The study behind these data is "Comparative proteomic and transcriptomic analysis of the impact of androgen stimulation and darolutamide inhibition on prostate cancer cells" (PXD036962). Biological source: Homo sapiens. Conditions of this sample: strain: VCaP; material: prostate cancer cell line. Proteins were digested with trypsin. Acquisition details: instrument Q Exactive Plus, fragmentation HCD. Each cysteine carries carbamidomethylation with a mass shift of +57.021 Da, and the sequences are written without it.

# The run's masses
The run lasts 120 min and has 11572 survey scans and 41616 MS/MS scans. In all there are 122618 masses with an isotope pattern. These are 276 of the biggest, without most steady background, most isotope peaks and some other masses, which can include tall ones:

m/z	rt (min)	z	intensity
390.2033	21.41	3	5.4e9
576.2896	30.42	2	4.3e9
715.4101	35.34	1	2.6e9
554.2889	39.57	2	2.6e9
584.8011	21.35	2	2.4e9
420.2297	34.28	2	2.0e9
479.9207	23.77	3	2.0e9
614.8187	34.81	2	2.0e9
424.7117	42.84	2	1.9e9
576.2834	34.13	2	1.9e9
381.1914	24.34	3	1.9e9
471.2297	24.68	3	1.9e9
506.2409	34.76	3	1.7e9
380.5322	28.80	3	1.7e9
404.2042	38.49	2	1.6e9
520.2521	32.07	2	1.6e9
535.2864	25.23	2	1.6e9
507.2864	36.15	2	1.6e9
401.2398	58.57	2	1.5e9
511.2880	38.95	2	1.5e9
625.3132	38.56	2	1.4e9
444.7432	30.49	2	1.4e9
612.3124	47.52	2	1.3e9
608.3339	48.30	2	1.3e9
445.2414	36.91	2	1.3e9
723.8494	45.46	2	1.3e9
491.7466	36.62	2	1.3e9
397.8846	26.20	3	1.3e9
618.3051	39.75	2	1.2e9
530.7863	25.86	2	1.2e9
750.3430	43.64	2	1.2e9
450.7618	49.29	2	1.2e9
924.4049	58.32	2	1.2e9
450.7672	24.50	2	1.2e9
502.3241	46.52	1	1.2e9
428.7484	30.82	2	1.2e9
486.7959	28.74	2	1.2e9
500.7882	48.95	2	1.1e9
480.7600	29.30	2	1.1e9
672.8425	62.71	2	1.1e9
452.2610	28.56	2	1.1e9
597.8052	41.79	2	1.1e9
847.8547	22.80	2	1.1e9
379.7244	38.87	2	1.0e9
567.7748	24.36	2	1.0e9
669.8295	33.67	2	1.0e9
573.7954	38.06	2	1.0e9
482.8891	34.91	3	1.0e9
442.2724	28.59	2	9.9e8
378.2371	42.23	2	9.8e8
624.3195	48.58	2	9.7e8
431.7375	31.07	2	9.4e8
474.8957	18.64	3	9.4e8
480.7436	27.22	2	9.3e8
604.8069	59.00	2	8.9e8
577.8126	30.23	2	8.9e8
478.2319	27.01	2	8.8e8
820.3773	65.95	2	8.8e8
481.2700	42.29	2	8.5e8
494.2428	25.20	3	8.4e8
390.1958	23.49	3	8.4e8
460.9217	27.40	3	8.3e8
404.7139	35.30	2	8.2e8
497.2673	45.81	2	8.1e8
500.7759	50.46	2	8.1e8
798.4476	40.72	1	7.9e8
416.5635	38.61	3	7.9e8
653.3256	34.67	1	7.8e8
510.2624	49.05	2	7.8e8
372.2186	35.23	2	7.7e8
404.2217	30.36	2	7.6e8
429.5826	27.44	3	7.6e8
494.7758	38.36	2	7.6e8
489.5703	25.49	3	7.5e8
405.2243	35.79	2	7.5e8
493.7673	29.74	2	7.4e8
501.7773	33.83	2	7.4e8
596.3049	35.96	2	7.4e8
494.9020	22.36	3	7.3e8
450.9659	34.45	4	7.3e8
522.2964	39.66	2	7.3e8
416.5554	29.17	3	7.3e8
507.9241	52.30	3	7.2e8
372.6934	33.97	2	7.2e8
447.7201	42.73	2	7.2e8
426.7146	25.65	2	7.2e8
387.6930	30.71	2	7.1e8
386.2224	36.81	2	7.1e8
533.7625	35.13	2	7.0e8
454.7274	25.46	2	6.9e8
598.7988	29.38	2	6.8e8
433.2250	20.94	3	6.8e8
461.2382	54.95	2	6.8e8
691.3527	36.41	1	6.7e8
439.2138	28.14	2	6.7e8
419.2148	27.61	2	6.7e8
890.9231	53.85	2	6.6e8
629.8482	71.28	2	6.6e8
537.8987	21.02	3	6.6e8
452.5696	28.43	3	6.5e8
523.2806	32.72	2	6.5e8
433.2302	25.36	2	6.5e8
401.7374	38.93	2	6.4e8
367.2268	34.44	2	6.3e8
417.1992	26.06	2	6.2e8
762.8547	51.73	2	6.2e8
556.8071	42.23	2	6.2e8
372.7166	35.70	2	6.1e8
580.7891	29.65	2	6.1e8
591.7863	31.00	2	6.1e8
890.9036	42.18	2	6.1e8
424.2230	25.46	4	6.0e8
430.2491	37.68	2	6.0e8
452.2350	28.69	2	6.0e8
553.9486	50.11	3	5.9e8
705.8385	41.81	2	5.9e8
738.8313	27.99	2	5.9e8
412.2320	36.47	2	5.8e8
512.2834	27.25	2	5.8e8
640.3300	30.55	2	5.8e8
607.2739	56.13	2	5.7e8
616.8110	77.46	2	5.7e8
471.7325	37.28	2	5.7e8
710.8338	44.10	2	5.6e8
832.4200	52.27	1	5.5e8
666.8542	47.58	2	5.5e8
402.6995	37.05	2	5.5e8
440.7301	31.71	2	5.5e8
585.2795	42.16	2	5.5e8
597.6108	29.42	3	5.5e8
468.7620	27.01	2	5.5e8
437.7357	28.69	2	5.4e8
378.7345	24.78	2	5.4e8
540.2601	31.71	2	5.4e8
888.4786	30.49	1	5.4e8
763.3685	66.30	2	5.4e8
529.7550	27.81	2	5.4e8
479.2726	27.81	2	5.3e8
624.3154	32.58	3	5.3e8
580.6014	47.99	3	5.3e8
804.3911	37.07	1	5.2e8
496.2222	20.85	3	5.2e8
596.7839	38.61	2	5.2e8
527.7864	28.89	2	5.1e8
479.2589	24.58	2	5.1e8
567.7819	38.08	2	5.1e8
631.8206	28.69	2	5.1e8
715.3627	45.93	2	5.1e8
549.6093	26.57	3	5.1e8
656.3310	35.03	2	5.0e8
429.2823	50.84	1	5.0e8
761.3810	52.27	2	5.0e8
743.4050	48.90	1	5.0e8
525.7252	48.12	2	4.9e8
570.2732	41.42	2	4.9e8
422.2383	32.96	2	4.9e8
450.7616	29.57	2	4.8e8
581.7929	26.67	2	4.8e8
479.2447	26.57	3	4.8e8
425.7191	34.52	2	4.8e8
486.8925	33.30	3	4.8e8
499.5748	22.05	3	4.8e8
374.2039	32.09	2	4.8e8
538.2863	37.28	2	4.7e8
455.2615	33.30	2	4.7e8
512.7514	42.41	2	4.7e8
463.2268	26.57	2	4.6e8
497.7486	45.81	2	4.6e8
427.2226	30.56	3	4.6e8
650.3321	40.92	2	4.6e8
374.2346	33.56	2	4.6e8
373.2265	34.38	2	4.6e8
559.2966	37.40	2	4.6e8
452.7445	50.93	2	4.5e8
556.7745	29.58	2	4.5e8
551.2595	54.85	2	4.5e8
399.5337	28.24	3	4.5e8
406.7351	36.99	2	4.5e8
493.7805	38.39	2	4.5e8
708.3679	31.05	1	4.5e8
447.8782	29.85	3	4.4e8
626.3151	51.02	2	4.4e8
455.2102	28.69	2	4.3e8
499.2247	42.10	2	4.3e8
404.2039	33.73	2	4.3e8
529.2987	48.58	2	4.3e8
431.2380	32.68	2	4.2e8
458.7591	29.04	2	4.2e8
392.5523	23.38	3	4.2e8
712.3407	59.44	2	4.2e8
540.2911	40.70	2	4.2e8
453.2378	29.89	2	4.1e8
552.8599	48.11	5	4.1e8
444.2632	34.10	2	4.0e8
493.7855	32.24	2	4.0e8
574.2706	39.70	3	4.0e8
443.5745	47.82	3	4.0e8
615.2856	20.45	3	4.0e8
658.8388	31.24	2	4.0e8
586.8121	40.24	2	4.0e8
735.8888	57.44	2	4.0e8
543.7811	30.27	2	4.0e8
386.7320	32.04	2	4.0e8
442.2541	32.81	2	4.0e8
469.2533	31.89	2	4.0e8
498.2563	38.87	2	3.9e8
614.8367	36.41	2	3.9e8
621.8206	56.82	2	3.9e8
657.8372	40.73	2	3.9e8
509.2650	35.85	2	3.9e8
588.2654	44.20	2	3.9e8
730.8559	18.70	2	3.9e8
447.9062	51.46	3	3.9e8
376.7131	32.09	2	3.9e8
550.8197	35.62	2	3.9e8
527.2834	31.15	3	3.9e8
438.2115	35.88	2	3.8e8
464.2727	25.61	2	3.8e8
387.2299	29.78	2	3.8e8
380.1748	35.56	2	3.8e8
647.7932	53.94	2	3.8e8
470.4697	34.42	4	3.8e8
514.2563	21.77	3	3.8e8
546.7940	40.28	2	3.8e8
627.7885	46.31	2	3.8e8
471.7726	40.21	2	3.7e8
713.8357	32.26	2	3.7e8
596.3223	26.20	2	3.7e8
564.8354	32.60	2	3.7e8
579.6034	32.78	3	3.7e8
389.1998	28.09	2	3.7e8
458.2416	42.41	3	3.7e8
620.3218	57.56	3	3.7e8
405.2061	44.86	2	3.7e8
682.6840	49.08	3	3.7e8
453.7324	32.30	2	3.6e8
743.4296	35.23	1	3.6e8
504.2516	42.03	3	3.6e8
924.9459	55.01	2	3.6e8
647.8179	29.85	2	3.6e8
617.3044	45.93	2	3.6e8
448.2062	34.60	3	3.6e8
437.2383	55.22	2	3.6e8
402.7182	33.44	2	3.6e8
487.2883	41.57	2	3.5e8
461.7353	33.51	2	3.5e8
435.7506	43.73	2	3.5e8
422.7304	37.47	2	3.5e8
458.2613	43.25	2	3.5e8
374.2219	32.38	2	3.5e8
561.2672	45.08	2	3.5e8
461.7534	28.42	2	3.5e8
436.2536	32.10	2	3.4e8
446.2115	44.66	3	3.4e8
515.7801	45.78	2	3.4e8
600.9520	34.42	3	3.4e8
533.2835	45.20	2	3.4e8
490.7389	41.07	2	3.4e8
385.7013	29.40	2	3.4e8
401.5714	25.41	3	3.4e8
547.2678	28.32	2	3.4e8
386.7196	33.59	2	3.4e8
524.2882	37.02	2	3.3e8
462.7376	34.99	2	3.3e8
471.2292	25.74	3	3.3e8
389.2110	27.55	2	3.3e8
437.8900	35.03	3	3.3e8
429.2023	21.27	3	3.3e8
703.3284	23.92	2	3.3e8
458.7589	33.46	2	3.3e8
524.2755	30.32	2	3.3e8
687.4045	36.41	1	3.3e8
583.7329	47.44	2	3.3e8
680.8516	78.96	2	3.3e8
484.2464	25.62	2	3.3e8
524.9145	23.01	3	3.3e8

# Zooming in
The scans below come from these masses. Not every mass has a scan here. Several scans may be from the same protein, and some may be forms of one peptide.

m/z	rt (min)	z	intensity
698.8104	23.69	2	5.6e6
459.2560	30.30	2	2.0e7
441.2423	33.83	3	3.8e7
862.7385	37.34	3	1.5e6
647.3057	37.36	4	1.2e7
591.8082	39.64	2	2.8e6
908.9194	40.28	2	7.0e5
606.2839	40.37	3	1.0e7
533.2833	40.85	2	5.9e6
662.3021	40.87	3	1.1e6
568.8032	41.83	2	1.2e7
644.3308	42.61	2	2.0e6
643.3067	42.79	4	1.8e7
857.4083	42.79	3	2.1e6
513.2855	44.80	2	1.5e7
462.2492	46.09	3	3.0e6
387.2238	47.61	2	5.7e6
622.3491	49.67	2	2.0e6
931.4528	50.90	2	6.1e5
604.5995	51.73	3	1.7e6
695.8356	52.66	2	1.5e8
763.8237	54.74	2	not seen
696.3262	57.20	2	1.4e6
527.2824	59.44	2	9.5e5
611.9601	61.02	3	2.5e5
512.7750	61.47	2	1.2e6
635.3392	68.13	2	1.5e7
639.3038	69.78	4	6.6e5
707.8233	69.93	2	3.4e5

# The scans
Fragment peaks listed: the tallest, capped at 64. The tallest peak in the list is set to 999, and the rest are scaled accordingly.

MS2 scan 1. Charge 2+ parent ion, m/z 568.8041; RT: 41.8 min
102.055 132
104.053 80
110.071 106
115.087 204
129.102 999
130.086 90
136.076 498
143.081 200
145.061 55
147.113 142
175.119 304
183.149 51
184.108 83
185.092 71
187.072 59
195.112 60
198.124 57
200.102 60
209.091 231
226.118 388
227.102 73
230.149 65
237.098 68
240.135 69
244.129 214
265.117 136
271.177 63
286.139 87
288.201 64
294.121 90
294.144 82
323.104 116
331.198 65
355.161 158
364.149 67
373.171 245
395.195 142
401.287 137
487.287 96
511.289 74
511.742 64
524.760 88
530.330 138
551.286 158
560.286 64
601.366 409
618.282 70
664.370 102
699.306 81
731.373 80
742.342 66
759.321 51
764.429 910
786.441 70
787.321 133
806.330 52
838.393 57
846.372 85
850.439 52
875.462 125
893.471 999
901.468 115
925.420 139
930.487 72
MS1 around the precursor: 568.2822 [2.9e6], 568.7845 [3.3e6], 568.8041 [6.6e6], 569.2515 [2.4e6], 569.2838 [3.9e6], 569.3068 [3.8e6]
Potential peptides:
1. DKEYAEIIR (confidence 99%)
Fragment ions:
* 175.119 = y1
* 288.201 = y2
* 401.287 = y3
* 530.330 = y4
* 601.366 = y5
* 764.429 = y6
* 893.471 = y7
* 511.289 = y8²⁺
* 244.129 = b2
* 373.171 = b3
* 271.177 = y2-NH3
* 875.462 = y7-H2O
* 226.118 = b2-H2O
* 227.102 = b2-NH3
* 355.161 = b3-H2O
* 560.286 = precursor-NH3²⁺
* 364.149 = EYA internal
* 102.055 = imm(E)
* 136.076 = imm(Y)
Apparently also in the isolation window: AAGSGELGVTM[Oxidation]K, charge 2, m/z 568.79; its peaks: b2 143.081, y1 147.113, b3 200.102, y3 395.195, y5 551.286, y6 664.370

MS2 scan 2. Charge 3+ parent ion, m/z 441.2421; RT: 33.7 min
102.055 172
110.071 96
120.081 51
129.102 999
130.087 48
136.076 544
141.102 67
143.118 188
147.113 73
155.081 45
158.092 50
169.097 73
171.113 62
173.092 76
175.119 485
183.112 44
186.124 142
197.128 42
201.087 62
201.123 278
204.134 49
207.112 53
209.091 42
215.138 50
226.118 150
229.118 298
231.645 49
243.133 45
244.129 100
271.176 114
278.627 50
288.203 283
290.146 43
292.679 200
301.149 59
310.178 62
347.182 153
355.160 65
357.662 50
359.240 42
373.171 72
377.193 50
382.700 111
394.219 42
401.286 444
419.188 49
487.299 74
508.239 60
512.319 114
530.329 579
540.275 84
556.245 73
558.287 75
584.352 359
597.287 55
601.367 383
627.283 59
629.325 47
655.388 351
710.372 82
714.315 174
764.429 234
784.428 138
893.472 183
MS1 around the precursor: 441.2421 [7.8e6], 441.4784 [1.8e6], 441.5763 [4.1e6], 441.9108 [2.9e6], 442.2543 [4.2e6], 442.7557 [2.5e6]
Relative to scan 1, the neutral mass is about 185.11 Da heavier. The peaks in common include that scan's y1, y2, y3, y4, y5, y6 and y7. Shifted by that mass: that scan's b3 to 558.287 (b5 here).
Potential peptides:
1. GKDKEYAEIIR (confidence 99%)
Fragment ions:
* 175.119 = y1
* 288.203 = y2
* 401.286 = y3
* 530.329 = y4
* 601.367 = y5
* 764.429 = y6
* 893.472 = y7
* 186.124 = b2
* 301.149 = b3
* 558.287 = b5
* 158.092 = y1-NH3
* 271.176 = y2-NH3
* 512.319 = y4-H2O
* 169.097 = b2-NH3
* 540.275 = b5-H2O
* 173.092 = AE-CO internal
* 201.087 = AE internal
* 215.138 = EI-CO internal
* 243.133 = EI internal
* 244.129 = KD internal
* 355.160 = DKE-H2O internal
* 373.171 = DKE internal
* 102.055 = imm(E)
* 136.076 = imm(Y)

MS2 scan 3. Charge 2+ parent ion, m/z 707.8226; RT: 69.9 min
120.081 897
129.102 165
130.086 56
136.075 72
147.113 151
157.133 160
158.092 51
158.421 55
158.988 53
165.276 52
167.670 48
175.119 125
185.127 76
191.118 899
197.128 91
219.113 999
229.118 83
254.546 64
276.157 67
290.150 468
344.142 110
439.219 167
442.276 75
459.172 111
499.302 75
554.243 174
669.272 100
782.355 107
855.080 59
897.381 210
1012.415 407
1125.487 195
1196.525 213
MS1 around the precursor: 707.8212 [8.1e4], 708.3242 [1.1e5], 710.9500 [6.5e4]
Potential peptides:
1. AFALN[Deamidated]DLDDYEK (confidence 99%)
Fragment ions:
* 147.113 = y1
* 276.157 = y2
* 439.219 = y3
* 554.243 = y4
* 669.272 = y5
* 782.355 = y6
* 897.381 = y7
* 1012.415 = y8
* 1125.487 = y9
* 1196.525 = y10
* 219.113 = b2
* 290.150 = b3
* 129.102 = y1-H2O
* 130.086 = y1-NH3
* 191.118 = a2
* 157.133 = AL-CO internal
* 185.127 = AL internal
* 229.118 = LN[Deamidated] internal
* 344.142 = LN[Deamidated]D internal
* 459.172 = N[Deamidated]DLD internal
* 120.081 = imm(F)
* 136.075 = imm(Y)

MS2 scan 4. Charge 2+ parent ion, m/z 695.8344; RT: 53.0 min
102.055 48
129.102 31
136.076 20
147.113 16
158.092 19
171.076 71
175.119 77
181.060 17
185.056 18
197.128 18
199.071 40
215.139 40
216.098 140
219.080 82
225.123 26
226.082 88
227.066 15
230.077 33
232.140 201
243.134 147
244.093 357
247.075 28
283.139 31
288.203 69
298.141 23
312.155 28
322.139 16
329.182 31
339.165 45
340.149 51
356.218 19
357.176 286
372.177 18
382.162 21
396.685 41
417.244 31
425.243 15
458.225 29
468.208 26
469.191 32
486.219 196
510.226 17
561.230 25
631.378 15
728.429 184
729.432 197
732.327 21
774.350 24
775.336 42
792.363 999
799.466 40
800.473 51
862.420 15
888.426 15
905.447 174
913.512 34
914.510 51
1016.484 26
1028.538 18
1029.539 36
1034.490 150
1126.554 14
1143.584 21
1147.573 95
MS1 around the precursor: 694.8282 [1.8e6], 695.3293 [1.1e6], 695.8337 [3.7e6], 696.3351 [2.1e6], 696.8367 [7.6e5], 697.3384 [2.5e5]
Potential peptides:
1. NELEIPGQYDGR (confidence 99%)
Fragment ions:
* 175.119 = y1
* 232.140 = y2
* 510.226 = y4
* 792.363 = y7
* 396.685 = y7²⁺
* 905.447 = y8
* 1034.490 = y9
* 1147.573 = y10
* 244.093 = b2
* 357.176 = b3
* 486.219 = b4
* 158.092 = y1-NH3
* 774.350 = y7-H2O
* 775.336 = y7-NH3
* 888.426 = y8-NH3
* 1016.484 = y9-H2O
* 226.082 = b2-H2O
* 227.066 = b2-NH3
* 339.165 = b3-H2O
* 340.149 = b3-NH3
* 468.208 = b4-H2O
* 469.191 = b4-NH3
* 216.098 = a2
* 329.182 = a3
* 458.225 = a4
* 215.139 = EL-CO internal
* 225.123 = EL-H2O internal
* 243.134 = EL internal
* 283.139 = PGQ internal
* 356.218 = LEI internal
* 372.177 = ELE internal
* 561.230 = PGQYD internal
* 102.055 = imm(E)
* 136.076 = imm(Y)

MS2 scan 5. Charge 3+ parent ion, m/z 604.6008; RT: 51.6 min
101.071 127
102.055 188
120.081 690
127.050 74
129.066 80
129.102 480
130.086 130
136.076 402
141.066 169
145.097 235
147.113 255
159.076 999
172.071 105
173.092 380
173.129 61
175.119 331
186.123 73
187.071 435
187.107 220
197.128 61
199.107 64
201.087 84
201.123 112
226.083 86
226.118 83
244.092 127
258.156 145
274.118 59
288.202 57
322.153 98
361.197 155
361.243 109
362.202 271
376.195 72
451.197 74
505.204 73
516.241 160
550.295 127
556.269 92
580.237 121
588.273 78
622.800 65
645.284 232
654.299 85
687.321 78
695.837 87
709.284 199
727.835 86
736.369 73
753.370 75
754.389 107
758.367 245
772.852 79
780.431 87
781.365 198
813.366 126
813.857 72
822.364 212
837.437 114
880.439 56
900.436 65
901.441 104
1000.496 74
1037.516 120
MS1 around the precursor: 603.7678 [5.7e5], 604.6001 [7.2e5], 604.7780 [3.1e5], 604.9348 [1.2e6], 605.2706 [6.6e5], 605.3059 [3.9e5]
Potential peptides:
1. DAGNFDQNKLEEEM[Oxidation]R (confidence 99%)
Fragment ions:
* 175.119 = y1
* 322.153 = y2
* 451.197 = y3
* 580.237 = y4
* 709.284 = y5
* 822.364 = y6
* 654.299 = y10²⁺
* 727.835 = y11²⁺
* 813.366 = y13²⁺
* 187.071 = b2
* 244.092 = b3
* 505.204 = b5
* 258.156 = y2-CH4SO
* 516.241 = y4-CH4SO
* 645.284 = y5-CH4SO
* 758.367 = y6-CH4SO
* 588.273 = y9-NH3²⁺
* 695.837 = y11-CH4SO²⁺
* 781.365 = y13-CH4SO²⁺
* 226.083 = b3-H2O
* 159.076 = a2
* 101.071 = imm(Q)
* 102.055 = imm(E)
* 120.081 = imm(F)

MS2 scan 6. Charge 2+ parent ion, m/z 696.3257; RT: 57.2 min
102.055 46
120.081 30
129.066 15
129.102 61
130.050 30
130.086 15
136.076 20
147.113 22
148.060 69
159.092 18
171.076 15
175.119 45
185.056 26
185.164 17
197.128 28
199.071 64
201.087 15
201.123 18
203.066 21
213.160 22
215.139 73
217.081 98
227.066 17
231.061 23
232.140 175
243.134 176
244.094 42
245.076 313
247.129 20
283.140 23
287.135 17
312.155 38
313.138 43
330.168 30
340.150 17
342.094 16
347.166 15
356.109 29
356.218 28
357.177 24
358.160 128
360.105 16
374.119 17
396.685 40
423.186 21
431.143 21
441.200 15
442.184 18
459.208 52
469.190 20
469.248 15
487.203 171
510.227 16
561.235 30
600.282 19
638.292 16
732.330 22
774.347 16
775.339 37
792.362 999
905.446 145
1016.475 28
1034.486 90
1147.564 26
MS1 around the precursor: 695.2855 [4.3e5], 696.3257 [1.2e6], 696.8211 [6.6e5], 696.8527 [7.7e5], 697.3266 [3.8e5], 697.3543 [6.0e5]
Relative to scan 4, the neutral mass is about 0.98 Da heavier. The peaks in common include that scan's y1, y2, y4, y7, y7²⁺, y8, y9 and y10. Shifted by that mass: that scan's b2 to 245.076, b3 to 358.160, b4 to 487.203.
Potential peptides:
1. N[Deamidated]ELEIPGQYDGR (confidence 99%)
Fragment ions:
* 175.119 = y1
* 232.140 = y2
* 347.166 = y3
* 510.227 = y4
* 638.292 = y5
* 792.362 = y7
* 396.685 = y7²⁺
* 905.446 = y8
* 1034.486 = y9
* 1147.564 = y10
* 245.076 = b2
* 358.160 = b3
* 487.203 = b4
* 600.282 = b5
* 774.347 = y7-H2O
* 775.339 = y7-NH3
* 1016.475 = y9-H2O
* 227.066 = b2-H2O
* 340.150 = b3-H2O
* 469.190 = b4-H2O
* 217.081 = a2
* 330.168 = a3
* 459.208 = a4
* 215.139 = EL-CO internal
* 243.134 = EL internal
* 283.140 = PGQ internal
* 356.218 = LEI internal
* 102.055 = imm(E)
* 136.076 = imm(Y)

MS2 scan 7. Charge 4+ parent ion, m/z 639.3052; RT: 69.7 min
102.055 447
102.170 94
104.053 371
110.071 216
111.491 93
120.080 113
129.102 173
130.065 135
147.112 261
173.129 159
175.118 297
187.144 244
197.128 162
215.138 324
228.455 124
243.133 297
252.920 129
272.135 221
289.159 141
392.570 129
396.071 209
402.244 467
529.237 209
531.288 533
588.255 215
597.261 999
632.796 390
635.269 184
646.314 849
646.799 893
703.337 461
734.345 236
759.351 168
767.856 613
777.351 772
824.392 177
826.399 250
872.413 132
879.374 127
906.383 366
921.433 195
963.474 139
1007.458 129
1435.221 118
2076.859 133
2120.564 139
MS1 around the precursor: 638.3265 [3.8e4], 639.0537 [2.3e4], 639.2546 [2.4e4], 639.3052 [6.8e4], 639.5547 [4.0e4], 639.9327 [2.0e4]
Potential peptides:
1. EQRDPTVHDDVLELEMDELNR isolated at M+1 (confidence 99%)
Fragment ions:
* 175.118 = y1
* 289.159 = y2
* 402.244 = y3
* 531.288 = y4
* 646.314 = y5
* 777.351 = y6
* 906.383 = y7
* 529.237 = b4
* 826.399 = b7
* 963.474 = b8
* 597.261 = b10²⁺
* 646.799 = b11²⁺
* 703.337 = b12²⁺
* 767.856 = b13²⁺
* 824.392 = b14²⁺
* 272.135 = y2-NH3
* 759.351 = y6-H2O
* 588.255 = b10-H2O²⁺
* 102.055 = a1
* 215.138 = LE-CO internal
* 243.133 = LE internal
* 104.053 = imm(M)
* 110.071 = imm(H)

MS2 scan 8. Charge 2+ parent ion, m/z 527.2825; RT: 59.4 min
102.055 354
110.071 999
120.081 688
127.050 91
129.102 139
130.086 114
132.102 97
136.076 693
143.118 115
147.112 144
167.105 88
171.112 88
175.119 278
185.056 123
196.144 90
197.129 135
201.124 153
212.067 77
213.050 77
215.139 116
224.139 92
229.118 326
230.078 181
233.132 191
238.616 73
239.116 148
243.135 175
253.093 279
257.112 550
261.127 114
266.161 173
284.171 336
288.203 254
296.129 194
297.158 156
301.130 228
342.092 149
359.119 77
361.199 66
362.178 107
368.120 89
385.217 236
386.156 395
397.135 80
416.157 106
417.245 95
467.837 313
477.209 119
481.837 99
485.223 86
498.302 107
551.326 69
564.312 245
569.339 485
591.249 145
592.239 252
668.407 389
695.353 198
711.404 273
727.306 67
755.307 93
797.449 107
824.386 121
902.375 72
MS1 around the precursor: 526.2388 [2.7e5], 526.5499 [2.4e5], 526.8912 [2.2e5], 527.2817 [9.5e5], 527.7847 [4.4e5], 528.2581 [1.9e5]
Potential peptides:
1. [Formyl]-DLEVALTHK (confidence 85%)
Fragment ions:
* 147.112 = y1
* 284.171 = y2
* 385.217 = y3
* 498.302 = y4
* 569.339 = y5
* 668.407 = y6
* 797.449 = y7
* 257.112 = b2
* 386.156 = b3
* 485.223 = b4
* 129.102 = y1-H2O
* 130.086 = y1-NH3
* 266.161 = y2-H2O
* 551.326 = y5-H2O
* 229.118 = a2
* 102.055 = imm(E)
* 110.071 = imm(H)

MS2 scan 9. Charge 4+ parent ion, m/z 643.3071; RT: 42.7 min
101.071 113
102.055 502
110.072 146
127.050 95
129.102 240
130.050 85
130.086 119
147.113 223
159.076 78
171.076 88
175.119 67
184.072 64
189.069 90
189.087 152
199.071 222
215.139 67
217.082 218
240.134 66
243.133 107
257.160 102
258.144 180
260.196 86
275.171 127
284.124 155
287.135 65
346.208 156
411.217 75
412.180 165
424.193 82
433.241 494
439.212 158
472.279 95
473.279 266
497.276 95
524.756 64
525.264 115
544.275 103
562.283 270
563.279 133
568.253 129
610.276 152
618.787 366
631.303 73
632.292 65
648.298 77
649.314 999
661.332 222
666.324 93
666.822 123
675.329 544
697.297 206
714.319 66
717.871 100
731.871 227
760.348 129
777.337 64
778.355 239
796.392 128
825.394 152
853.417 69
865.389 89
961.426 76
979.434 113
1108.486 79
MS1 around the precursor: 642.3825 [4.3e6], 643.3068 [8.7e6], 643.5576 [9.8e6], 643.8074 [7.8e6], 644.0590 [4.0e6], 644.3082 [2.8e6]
Potential peptides:
1. GMLHEEKPGEQILEGGSESESAQK (confidence 99%)
Fragment ions:
* 147.113 = y1
* 275.171 = y2
* 346.208 = y3
* 433.241 = y4
* 562.283 = y5
* 649.314 = y6
* 778.355 = y7
* 865.389 = y8
* 979.434 = y10
* 189.069 = b2
* 439.212 = b4
* 568.253 = b5
* 697.297 = b6
* 825.394 = b7
* 618.787 = b11²⁺
* 675.329 = b12²⁺
* 731.871 = b13²⁺
* 796.392 = b14²⁺
* 853.417 = b16²⁺
* 129.102 = y1-H2O
* 130.086 = y1-NH3
* 257.160 = y2-H2O
* 258.144 = y2-NH3
* 544.275 = y5-H2O
* 631.303 = y6-H2O
* 632.292 = y6-NH3
* 760.348 = y7-H2O
* 424.193 = y8-H2O²⁺
* 961.426 = y10-H2O
* 610.276 = b11-NH3²⁺
* 666.324 = b12-H2O²⁺
* 666.822 = b12-NH3²⁺
* 411.217 = a4
* 159.076 = SA internal
* 189.087 = SE-CO internal
* 199.071 = SE-H2O internal
* 215.139 = LE-CO internal
* 217.082 = SE internal
* 243.133 = LE internal
* 284.124 = PGE internal
* 287.135 = SAQ internal
* 412.180 = PGEQ internal
* 525.264 = PGEQI internal
* 101.071 = imm(Q)
* 102.055 = imm(E)
* 110.072 = imm(H)

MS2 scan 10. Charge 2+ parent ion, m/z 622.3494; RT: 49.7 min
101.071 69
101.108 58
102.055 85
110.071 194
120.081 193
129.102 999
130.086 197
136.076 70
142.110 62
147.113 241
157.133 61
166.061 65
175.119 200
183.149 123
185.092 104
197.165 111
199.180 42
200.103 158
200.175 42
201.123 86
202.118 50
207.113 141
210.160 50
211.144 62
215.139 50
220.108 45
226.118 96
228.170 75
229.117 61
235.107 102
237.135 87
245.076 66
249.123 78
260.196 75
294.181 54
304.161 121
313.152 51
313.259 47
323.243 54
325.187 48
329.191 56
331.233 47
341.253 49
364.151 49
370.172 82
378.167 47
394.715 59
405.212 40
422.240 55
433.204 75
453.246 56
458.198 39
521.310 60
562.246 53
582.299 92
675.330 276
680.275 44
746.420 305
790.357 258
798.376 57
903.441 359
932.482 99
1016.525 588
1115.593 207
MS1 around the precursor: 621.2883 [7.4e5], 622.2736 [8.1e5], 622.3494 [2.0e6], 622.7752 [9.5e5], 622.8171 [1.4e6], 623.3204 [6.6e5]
Potential peptides:
1. KVILDLEEER (confidence 99%)
Fragment ions:
* 175.119 = y1
* 304.161 = y2
* 433.204 = y3
* 562.246 = y4
* 675.330 = y5
* 790.357 = y6
* 903.441 = y7
* 1016.525 = y8
* 1115.593 = y9
* 228.170 = b2
* 341.253 = b3
* 210.160 = b2-H2O
* 211.144 = b2-NH3
* 323.243 = b3-H2O
* 101.108 = a1
* 200.175 = a2
* 313.259 = a3
* 102.055 = imm(E)

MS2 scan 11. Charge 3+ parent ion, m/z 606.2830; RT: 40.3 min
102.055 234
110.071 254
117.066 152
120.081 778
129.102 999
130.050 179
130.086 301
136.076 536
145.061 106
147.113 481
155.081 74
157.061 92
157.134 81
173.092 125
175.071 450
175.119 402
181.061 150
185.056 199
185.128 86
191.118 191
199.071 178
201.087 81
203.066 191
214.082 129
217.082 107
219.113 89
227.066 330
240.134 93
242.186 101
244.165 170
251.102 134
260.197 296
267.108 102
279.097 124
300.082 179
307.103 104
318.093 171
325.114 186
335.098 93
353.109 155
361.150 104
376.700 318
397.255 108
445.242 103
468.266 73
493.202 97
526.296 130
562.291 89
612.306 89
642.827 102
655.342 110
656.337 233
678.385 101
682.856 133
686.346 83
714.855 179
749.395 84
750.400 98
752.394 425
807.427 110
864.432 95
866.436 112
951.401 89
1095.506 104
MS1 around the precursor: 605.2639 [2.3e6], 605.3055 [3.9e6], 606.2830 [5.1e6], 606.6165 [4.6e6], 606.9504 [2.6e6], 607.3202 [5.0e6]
Potential peptides:
1. DSDYLKNDNPEEHLK (confidence 99%)
Fragment ions:
* 147.113 = y1
* 260.197 = y2
* 397.255 = y3
* 526.296 = y4
* 655.342 = y5
* 752.394 = y6
* 376.700 = y6²⁺
* 866.436 = y7
* 1095.506 = y9
* 612.306 = y10²⁺
* 203.066 = b2
* 318.093 = b3
* 951.401 = b8
* 129.102 = y1-H2O
* 130.086 = y1-NH3
* 242.186 = y2-H2O
* 185.056 = b2-H2O
* 300.082 = b3-H2O
* 175.071 = a2
* 493.202 = PEEH internal
* 102.055 = imm(E)
* 110.071 = imm(H)
* 136.076 = imm(Y)

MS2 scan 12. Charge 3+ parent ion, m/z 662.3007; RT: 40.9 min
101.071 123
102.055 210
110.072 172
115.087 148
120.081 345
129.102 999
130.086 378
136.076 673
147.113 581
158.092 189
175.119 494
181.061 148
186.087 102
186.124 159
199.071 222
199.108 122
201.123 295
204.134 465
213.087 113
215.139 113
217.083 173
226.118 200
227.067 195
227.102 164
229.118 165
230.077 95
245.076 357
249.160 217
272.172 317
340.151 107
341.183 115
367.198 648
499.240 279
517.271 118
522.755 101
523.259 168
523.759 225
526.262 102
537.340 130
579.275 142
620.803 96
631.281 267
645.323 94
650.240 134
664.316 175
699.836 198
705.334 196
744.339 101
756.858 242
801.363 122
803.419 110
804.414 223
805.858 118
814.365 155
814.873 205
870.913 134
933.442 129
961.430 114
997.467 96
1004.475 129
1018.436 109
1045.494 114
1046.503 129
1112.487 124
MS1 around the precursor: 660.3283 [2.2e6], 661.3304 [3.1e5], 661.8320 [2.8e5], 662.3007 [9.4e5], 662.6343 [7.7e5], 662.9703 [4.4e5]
Potential peptides:
1. EDLDNASKDDRFPDYGK (confidence 99%)
Fragment ions:
* 147.113 = y1
* 204.134 = y2
* 367.198 = y3
* 579.275 = y5
* 997.467 = y8
* 499.240 = y8²⁺
* 620.803 = y10²⁺
* 664.316 = y11²⁺
* 699.836 = y12²⁺
* 756.858 = y13²⁺
* 814.365 = y14²⁺
* 870.913 = y15²⁺
* 245.076 = b2
* 129.102 = y1-H2O
* 130.086 = y1-NH3
* 186.124 = y2-H2O
* 805.858 = y14-NH3²⁺
* 227.067 = b2-H2O
* 340.151 = b3-H2O
* 102.055 = a1
* 217.083 = a2
* 158.092 = NA-CO internal
* 186.087 = NA internal
* 201.123 = DL-CO internal
* 213.087 = PD internal
* 229.118 = DL internal
* 230.077 = DN internal
* 120.081 = imm(F)
* 136.076 = imm(Y)
* 814.873 = y14²⁺ 13C

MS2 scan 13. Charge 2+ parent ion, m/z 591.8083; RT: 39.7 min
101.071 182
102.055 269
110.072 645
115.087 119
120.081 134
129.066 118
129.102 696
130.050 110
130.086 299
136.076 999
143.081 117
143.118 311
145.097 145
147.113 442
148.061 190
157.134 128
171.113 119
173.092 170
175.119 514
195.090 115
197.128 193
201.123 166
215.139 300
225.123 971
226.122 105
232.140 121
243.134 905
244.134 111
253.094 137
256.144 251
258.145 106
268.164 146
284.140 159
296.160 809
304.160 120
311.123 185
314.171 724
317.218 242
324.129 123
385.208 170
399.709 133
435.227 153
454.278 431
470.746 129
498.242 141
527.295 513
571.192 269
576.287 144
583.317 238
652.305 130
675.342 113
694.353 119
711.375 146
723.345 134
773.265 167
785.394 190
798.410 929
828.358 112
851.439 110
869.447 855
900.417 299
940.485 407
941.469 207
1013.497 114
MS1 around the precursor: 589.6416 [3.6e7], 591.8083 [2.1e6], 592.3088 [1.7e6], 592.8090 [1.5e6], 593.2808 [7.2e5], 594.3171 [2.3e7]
Potential peptides:
1. [Formyl]-ITAASQEHGLK (confidence 90%)
Fragment ions:
* 147.113 = y1
* 317.218 = y3
* 454.278 = y4
* 583.317 = y5
* 711.375 = y6
* 798.410 = y7
* 399.709 = y7²⁺
* 869.447 = y8
* 435.227 = y8²⁺
* 940.485 = y9
* 470.746 = y9²⁺
* 243.134 = b2
* 314.171 = b3
* 385.208 = b4
* 129.102 = y1-H2O
* 130.086 = y1-NH3
* 694.353 = y6-NH3
* 851.439 = y8-H2O
* 225.123 = b2-H2O
* 296.160 = b3-H2O
* 215.139 = a2
* 115.087 = AA-CO internal
* 143.081 = AA internal
* 143.118 = GL-CO internal
* 145.097 = TA-CO internal
* 171.113 = GL internal
* 173.092 = TA internal
* 195.090 = HG internal
* 324.129 = EHG internal
* 101.071 = imm(Q)
* 102.055 = imm(E)
* 110.072 = imm(H)

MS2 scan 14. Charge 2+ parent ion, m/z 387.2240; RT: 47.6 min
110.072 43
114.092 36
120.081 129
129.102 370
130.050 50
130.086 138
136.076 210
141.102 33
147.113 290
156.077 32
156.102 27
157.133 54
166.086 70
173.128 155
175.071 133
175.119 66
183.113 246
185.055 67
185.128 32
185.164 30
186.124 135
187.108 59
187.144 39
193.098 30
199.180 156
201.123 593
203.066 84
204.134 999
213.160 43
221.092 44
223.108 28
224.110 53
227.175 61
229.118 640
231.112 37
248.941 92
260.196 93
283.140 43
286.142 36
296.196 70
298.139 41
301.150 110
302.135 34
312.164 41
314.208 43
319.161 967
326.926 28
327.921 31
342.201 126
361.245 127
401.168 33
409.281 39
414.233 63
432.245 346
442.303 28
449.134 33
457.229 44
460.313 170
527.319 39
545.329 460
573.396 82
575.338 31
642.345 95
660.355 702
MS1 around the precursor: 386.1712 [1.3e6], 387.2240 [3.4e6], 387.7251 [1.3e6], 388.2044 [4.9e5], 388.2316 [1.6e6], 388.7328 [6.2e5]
Potential peptides:
1. IDLIDGK (confidence 99%)
Fragment ions:
* 147.113 = y1
* 204.134 = y2
* 319.161 = y3
* 432.245 = y4
* 545.329 = y5
* 660.355 = y6
* 229.118 = b2
* 342.201 = b3
* 129.102 = y1-H2O
* 130.086 = y1-NH3
* 186.124 = y2-H2O
* 187.108 = y2-NH3
* 301.150 = y3-H2O
* 302.135 = y3-NH3
* 414.233 = y4-H2O
* 527.319 = y5-H2O
* 642.345 = y6-H2O
* 201.123 = a2
* 314.208 = a3
* 199.180 = LI-CO internal
* 227.175 = LI internal
* 286.142 = IDG internal
* 457.229 = DLID internal

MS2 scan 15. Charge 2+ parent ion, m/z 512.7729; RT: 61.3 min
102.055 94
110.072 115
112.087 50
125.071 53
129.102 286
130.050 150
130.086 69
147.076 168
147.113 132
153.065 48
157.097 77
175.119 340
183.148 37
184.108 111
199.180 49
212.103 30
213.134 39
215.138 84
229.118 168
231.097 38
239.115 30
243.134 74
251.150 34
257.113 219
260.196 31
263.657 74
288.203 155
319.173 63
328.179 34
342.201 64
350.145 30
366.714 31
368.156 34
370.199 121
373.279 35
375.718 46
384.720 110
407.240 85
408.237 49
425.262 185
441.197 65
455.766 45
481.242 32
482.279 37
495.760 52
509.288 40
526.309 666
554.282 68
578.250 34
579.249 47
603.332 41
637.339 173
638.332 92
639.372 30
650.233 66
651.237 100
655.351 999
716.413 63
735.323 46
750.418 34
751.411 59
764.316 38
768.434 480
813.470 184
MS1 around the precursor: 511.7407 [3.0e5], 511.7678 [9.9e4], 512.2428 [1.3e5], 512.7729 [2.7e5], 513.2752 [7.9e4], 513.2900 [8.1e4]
Potential peptides:
1. [Formyl]-DILETHLR (confidence 90%)
Fragment ions:
* 175.119 = y1
* 288.203 = y2
* 425.262 = y3
* 526.309 = y4
* 263.657 = y4²⁺
* 655.351 = y5
* 328.179 = y5²⁺
* 768.434 = y6
* 384.720 = y6²⁺
* 257.113 = b2
* 370.199 = b3
* 408.237 = y3-NH3
* 509.288 = y4-NH3
* 637.339 = y5-H2O
* 319.173 = y5-H2O²⁺
* 750.418 = y6-H2O
* 751.411 = y6-NH3
* 375.718 = y6-H2O²⁺
* 229.118 = a2
* 342.201 = a3
* 215.138 = LE-CO internal
* 231.097 = ET internal
* 239.115 = TH internal
* 243.134 = LE internal
* 251.150 = HL internal
* 350.145 = ETH-H2O internal
* 368.156 = ETH internal
* 481.242 = LETH internal
* 102.055 = imm(E)
* 110.072 = imm(H)
* 112.087 = imm(R-NH3)

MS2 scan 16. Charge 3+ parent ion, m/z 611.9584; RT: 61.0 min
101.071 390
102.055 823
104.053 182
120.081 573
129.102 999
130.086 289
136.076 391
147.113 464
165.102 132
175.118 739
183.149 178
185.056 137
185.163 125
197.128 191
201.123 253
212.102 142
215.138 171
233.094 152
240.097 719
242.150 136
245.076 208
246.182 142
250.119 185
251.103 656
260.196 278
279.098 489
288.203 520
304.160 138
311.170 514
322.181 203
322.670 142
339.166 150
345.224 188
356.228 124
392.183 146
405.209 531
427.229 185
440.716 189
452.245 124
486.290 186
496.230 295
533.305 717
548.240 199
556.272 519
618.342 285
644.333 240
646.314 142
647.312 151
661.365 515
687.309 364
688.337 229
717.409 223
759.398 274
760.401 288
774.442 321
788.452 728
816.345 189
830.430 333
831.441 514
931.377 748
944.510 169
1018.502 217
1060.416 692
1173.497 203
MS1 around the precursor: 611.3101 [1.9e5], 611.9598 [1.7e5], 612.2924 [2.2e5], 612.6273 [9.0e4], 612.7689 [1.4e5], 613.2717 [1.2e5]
Potential peptides:
1. [Formyl]-RIEEMEDELQKTER (confidence 75%)
Fragment ions:
* 175.118 = y1
* 304.160 = y2
* 405.209 = y3
* 533.305 = y4
* 661.365 = y5
* 774.442 = y6
* 452.245 = y7²⁺
* 1018.502 = y8
* 427.229 = b3
* 556.272 = b4
* 687.309 = b5
* 816.345 = b6
* 931.377 = b7
* 1060.416 = b8
* 1173.497 = b9
* 644.333 = y5-NH3
* 322.181 = y5-H2O²⁺
* 322.670 = y5-NH3²⁺
* 101.071 = imm(Q)
* 102.055 = imm(E)
* 104.053 = imm(M)

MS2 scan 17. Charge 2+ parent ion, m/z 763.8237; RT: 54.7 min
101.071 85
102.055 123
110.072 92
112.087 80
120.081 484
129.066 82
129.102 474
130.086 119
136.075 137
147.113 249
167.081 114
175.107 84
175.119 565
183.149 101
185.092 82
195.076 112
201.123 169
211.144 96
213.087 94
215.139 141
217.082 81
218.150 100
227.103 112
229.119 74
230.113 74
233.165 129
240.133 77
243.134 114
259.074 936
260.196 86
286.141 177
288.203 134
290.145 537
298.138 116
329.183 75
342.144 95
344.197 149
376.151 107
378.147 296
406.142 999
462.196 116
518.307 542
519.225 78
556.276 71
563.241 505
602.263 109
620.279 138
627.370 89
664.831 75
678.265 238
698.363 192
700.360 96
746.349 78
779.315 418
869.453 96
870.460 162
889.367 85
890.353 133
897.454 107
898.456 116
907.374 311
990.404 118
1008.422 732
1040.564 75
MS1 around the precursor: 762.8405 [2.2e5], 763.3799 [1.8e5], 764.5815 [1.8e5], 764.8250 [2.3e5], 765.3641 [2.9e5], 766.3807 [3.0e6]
Potential peptides:
1. [Gln->pyro-Glu]-QM[Oxidation]FLTQTDTGDDR (confidence 99%)
Fragment ions:
* 175.119 = y1
* 290.145 = y2
* 462.196 = y4
* 563.241 = y5
* 678.265 = y6
* 779.315 = y7
* 907.374 = y8
* 1008.422 = y9
* 259.074 = b2
* 406.142 = b3
* 519.225 = b4
* 620.279 = b5
* 889.367 = y8-H2O
* 890.353 = y8-NH3
* 990.404 = y9-H2O
* 195.076 = b2-CH4SO
* 342.144 = b3-CH4SO
* 556.276 = b5-CH4SO
* 602.263 = b5-H2O
* 378.147 = a3
* 215.139 = LT internal
* 217.082 = TD internal
* 230.113 = TQ internal
* 101.071 = imm(Q)
* 112.087 = imm(R-NH3)
* 120.081 = imm(F)

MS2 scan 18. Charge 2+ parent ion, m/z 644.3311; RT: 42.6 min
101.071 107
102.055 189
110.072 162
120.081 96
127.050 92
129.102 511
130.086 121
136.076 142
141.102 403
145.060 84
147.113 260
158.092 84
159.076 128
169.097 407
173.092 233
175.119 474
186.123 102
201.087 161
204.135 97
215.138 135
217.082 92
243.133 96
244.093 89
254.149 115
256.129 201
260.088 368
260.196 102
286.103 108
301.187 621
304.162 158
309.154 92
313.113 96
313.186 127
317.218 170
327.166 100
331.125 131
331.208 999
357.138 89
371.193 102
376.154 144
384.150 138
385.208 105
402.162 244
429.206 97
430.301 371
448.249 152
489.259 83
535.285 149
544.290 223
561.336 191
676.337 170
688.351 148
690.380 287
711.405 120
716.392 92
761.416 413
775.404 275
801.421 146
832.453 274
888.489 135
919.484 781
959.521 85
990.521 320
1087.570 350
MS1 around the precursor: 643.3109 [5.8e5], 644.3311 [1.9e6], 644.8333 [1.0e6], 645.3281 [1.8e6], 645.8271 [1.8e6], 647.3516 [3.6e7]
Potential peptides:
1. AEPASAAELSSVR (confidence 99%)
Fragment ions:
* 175.119 = y1
* 448.249 = y4
* 561.336 = y5
* 690.380 = y6
* 761.416 = y7
* 832.453 = y8
* 919.484 = y9
* 990.521 = y10
* 1087.570 = y11
* 544.290 = y11²⁺
* 201.087 = b2
* 158.092 = y1-NH3
* 535.285 = y11-H2O²⁺
* 173.092 = a2
* 256.129 = PAS internal
* 327.166 = PASA internal
* 385.208 = AAEL internal
* 102.055 = imm(E)

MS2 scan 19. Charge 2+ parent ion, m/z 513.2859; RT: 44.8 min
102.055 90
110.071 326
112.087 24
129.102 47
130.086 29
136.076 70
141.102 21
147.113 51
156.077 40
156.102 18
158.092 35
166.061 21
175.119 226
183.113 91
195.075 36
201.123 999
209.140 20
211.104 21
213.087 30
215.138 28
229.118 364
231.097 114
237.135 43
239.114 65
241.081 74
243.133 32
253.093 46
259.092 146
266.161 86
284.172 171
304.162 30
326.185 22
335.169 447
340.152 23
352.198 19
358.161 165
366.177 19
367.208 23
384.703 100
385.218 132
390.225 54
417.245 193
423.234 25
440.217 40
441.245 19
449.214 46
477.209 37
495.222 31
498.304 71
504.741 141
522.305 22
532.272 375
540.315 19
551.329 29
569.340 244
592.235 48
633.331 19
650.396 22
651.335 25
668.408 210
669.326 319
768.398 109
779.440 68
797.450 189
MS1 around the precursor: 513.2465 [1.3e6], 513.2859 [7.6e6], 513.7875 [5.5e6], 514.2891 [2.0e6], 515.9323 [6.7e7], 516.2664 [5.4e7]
Compared with scan 8, the neutral mass is about 27.99 Da lighter. Recurring here: that scan's y1, y2, y3, y4, y5, y6 and y7. Shifted by that mass: scan 8's b2 to 229.118, b3 to 358.161.
Potential peptides:
1. DLEVALTHK (confidence 99%)
Fragment ions:
* 147.113 = y1
* 284.172 = y2
* 385.218 = y3
* 498.304 = y4
* 569.340 = y5
* 668.408 = y6
* 797.450 = y7
* 229.118 = b2
* 358.161 = b3
* 129.102 = y1-H2O
* 130.086 = y1-NH3
* 266.161 = y2-H2O
* 367.208 = y3-H2O
* 551.329 = y5-H2O
* 650.396 = y6-H2O
* 779.440 = y7-H2O
* 390.225 = y7-H2O²⁺
* 211.104 = b2-H2O
* 340.152 = b3-H2O
* 201.123 = a2
* 215.138 = LT internal
* 239.114 = TH internal
* 243.133 = LE internal
* 352.198 = LTH internal
* 423.234 = ALTH internal
* 102.055 = imm(E)
* 110.071 = imm(H)

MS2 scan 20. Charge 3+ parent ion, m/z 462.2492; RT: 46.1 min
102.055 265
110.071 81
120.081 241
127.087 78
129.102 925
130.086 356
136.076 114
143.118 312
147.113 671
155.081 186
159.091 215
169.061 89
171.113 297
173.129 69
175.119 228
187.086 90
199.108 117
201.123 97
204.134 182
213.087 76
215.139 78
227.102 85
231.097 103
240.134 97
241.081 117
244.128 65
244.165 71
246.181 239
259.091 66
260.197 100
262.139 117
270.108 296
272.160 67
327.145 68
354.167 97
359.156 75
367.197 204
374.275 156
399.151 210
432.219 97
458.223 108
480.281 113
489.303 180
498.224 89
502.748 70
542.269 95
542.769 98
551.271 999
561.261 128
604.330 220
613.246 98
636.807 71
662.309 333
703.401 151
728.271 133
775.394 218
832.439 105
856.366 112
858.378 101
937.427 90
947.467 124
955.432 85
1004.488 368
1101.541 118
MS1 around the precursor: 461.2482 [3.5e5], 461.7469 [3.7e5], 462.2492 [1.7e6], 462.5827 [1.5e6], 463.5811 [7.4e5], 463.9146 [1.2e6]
Potential peptides:
1. LGLPGDEVDN[Deamidated]KVK (confidence 99%)
Fragment ions:
* 147.113 = y1
* 246.181 = y2
* 374.275 = y3
* 489.303 = y4
* 604.330 = y5
* 703.401 = y6
* 832.439 = y7
* 947.467 = y8
* 1004.488 = y9
* 502.748 = y9²⁺
* 1101.541 = y10
* 551.271 = y10²⁺
* 171.113 = b2
* 129.102 = y1-H2O
* 130.086 = y1-NH3
* 542.269 = y10-H2O²⁺
* 143.118 = a2
* 127.087 = PG-CO internal
* 155.081 = PG internal
* 244.128 = N[Deamidated]K internal
* 270.108 = PGD internal
* 359.156 = DN[Deamidated]K internal
* 399.151 = PGDE internal
* 458.223 = VDN[Deamidated]K internal
* 613.246 = PGDEVD internal
* 102.055 = imm(E)
* 542.769 = y10-H2O²⁺ 13C

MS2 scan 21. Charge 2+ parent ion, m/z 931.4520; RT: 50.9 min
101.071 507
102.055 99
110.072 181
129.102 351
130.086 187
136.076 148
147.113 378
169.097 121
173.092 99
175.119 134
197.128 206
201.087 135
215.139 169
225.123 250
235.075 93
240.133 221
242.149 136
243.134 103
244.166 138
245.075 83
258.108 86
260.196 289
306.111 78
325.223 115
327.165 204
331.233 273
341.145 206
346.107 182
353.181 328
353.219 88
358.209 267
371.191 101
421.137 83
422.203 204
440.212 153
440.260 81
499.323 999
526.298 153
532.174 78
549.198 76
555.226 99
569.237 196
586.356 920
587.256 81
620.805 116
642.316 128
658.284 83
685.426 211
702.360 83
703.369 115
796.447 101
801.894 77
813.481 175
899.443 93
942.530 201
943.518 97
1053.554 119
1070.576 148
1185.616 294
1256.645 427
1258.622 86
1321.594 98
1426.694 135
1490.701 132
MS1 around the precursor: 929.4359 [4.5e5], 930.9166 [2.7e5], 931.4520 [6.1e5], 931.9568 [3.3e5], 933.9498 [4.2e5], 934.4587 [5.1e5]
Potential peptides: not identified
Several fragments fit a peptide of similar m/z: ELQSM[Oxidation]ADQEQVSPAAIK, charge 2, m/z 930.95; its peaks: y1 147.113, b2 243.134, y2 260.196, y3 331.233, b3 371.191, y5 499.323, y6 586.356, y7 685.426, y8 813.481, y9 942.530, y11 1185.616, y12 1256.645

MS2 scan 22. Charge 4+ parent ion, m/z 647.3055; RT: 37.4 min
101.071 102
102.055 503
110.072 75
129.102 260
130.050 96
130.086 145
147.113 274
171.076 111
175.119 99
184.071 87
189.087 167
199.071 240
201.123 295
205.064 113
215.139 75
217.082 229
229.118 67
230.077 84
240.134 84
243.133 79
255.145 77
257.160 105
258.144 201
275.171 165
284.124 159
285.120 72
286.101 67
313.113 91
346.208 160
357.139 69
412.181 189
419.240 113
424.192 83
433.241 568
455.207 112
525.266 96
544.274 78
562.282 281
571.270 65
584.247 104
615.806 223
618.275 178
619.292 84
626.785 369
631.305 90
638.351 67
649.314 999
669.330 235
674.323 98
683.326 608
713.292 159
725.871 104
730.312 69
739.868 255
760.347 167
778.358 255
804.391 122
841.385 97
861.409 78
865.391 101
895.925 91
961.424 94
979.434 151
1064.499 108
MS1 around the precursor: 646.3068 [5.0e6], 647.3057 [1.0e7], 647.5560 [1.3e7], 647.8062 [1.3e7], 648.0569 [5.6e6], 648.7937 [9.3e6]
Compared with scan 9, the neutral mass is about 15.99 Da heavier. Shared peaks include scan 9's y2, y3, y4, y5, y6, y7, y8 and y10. Moved by the same mass: that scan's b2 to 205.064, b4 to 455.207, b5 to 584.247, b6 to 713.292, b7 to 841.385.
Potential peptides:
1. GM[Oxidation]LHEEKPGEQILEGGSESESAQK (confidence 99%)
Fragment ions:
* 147.113 = y1
* 275.171 = y2
* 346.208 = y3
* 433.241 = y4
* 562.282 = y5
* 649.314 = y6
* 778.358 = y7
* 865.391 = y8
* 979.434 = y10
* 205.064 = b2
* 455.207 = b4
* 584.247 = b5
* 713.292 = b6
* 841.385 = b7
* 626.785 = b11²⁺
* 683.326 = b12²⁺
* 739.868 = b13²⁺
* 804.391 = b14²⁺
* 861.409 = b16²⁺
* 129.102 = y1-H2O
* 130.086 = y1-NH3
* 257.160 = y2-H2O
* 258.144 = y2-NH3
* 544.274 = y5-H2O
* 631.305 = y6-H2O
* 760.347 = y7-H2O
* 424.192 = y8-H2O²⁺
* 961.424 = y10-H2O
* 618.275 = b11-NH3²⁺
* 674.323 = b12-H2O²⁺
* 895.925 = b17-H2O²⁺
* 189.087 = SE-CO internal
* 199.071 = SE-H2O internal
* 215.139 = LE-CO internal
* 217.082 = SE internal
* 243.133 = LE internal
* 284.124 = PGE internal
* 412.181 = PGEQ internal
* 525.266 = PGEQI internal
* 638.351 = PGEQIL internal
* 101.071 = imm(Q)
* 102.055 = imm(E)
* 110.072 = imm(H)

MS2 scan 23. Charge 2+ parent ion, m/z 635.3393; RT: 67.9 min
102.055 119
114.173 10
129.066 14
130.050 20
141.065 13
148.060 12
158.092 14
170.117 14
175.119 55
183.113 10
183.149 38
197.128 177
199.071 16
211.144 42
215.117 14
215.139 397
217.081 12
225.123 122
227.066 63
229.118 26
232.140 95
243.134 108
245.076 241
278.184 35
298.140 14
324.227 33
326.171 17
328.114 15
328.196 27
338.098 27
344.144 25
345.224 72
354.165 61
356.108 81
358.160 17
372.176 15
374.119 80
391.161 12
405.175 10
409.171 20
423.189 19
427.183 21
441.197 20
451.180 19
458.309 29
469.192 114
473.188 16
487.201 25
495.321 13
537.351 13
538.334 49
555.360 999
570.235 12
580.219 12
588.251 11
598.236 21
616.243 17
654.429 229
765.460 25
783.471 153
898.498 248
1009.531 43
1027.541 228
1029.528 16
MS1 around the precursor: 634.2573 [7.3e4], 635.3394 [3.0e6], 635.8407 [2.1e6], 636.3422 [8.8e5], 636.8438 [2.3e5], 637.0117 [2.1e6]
Potential peptides:
1. ELEDEVPILGR (confidence 99%)
Fragment ions:
* 175.119 = y1
* 232.140 = y2
* 345.224 = y3
* 458.309 = y4
* 555.360 = y5
* 278.184 = y5²⁺
* 654.429 = y6
* 783.471 = y7
* 898.498 = y8
* 1027.541 = y9
* 243.134 = b2
* 372.176 = b3
* 487.201 = b4
* 616.243 = b5
* 158.092 = y1-NH3
* 328.196 = y3-NH3
* 538.334 = y5-NH3
* 765.460 = y7-H2O
* 1009.531 = y9-H2O
* 225.123 = b2-H2O
* 354.165 = b3-H2O
* 469.192 = b4-H2O
* 598.236 = b5-H2O
* 102.055 = a1
* 215.139 = a2
* 588.251 = a5
* 183.149 = PI-CO internal
* 197.128 = VP internal
* 211.144 = PI internal
* 217.081 = ED-CO internal
* 227.066 = ED-H2O internal
* 229.118 = EV internal
* 245.076 = ED internal
* 324.227 = PIL internal
* 326.171 = EVP internal
* 344.144 = DEV internal
* 356.108 = EDE-H2O internal
* 358.160 = LED internal
* 374.119 = EDE internal
* 441.197 = DEVP internal
* 473.188 = EDEV internal

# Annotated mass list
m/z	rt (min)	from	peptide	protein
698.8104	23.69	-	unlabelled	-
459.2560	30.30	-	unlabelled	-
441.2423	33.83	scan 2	GKDKEYAEIIR	UBE2R2
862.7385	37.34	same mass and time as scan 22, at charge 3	GM[Oxidation]LHEEKPGEQILEGGSESESAQK	MIA3
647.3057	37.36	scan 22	GM[Oxidation]LHEEKPGEQILEGGSESESAQK	MIA3
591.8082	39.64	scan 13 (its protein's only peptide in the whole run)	[Formyl]-ITAASQEHGLK	MRPL20 (rests on one peptide)
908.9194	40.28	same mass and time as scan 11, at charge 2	DSDYLKNDNPEEHLK	MIA3
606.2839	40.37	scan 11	DSDYLKNDNPEEHLK	MIA3
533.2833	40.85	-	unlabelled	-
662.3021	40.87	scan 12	EDLDNASKDDRFPDYGK	TNS3
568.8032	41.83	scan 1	DKEYAEIIR	UBE2R2
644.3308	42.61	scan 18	AEPASAAELSSVR	ZNF292
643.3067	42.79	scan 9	GMLHEEKPGEQILEGGSESESAQK	MIA3
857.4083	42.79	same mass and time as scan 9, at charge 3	GMLHEEKPGEQILEGGSESESAQK	MIA3
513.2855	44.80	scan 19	DLEVALTHK	MIA3
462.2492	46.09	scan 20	LGLPGDEVDN[Deamidated]KVK	PRKDC
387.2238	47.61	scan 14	IDLIDGK	KMT5A
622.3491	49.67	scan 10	KVILDLEEER	CTTNBP2NL
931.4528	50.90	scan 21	unlabelled	-
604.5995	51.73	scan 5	DAGNFDQNKLEEEM[Oxidation]R	DDX46
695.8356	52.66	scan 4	NELEIPGQYDGR	PRKDC
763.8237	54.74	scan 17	[Gln->pyro-Glu]-QM[Oxidation]FLTQTDTGDDR	PRKDC
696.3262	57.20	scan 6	N[Deamidated]ELEIPGQYDGR	PRKDC
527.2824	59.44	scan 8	[Formyl]-DLEVALTHK	MIA3
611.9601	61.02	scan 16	[Formyl]-RIEEMEDELQKTER (uncertain)	MIA3, if the peptide is right
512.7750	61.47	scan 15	[Formyl]-DILETHLR	PRKDC
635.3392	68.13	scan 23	ELEDEVPILGR	MIA3
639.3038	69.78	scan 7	EQRDPTVHDDVLELEMDELNR isolated at M+1	PRKDC
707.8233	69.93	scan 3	AFALN[Deamidated]DLDDYEK	TTLL12

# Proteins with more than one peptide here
- Scans 1 and 2: 2 peptides of Ubiquitin-conjugating enzyme E2 R2 (UBE2R2, Q712K3). These scans cover residues 156-166 of its 238 residues.
- Scans 4, 6, 7, 15, 17 and 20: 5 peptides of DNA-dependent protein kinase catalytic subunit (PRKDC, P78527). These scans cover residues 394-406, 1413-1420, 2070-2090, 2705-2717 and 3697-3708 of its 4128 residues.
- Scans 8, 9, 11, 19, 22 and 23: 4 peptides of Transport and Golgi organization protein 1 homolog (MIA3, Q5JRA6). These scans cover residues 538-561, 643-653, 849-863 and 1390-1398 of its 1907 residues. Scan 16 may belong here too.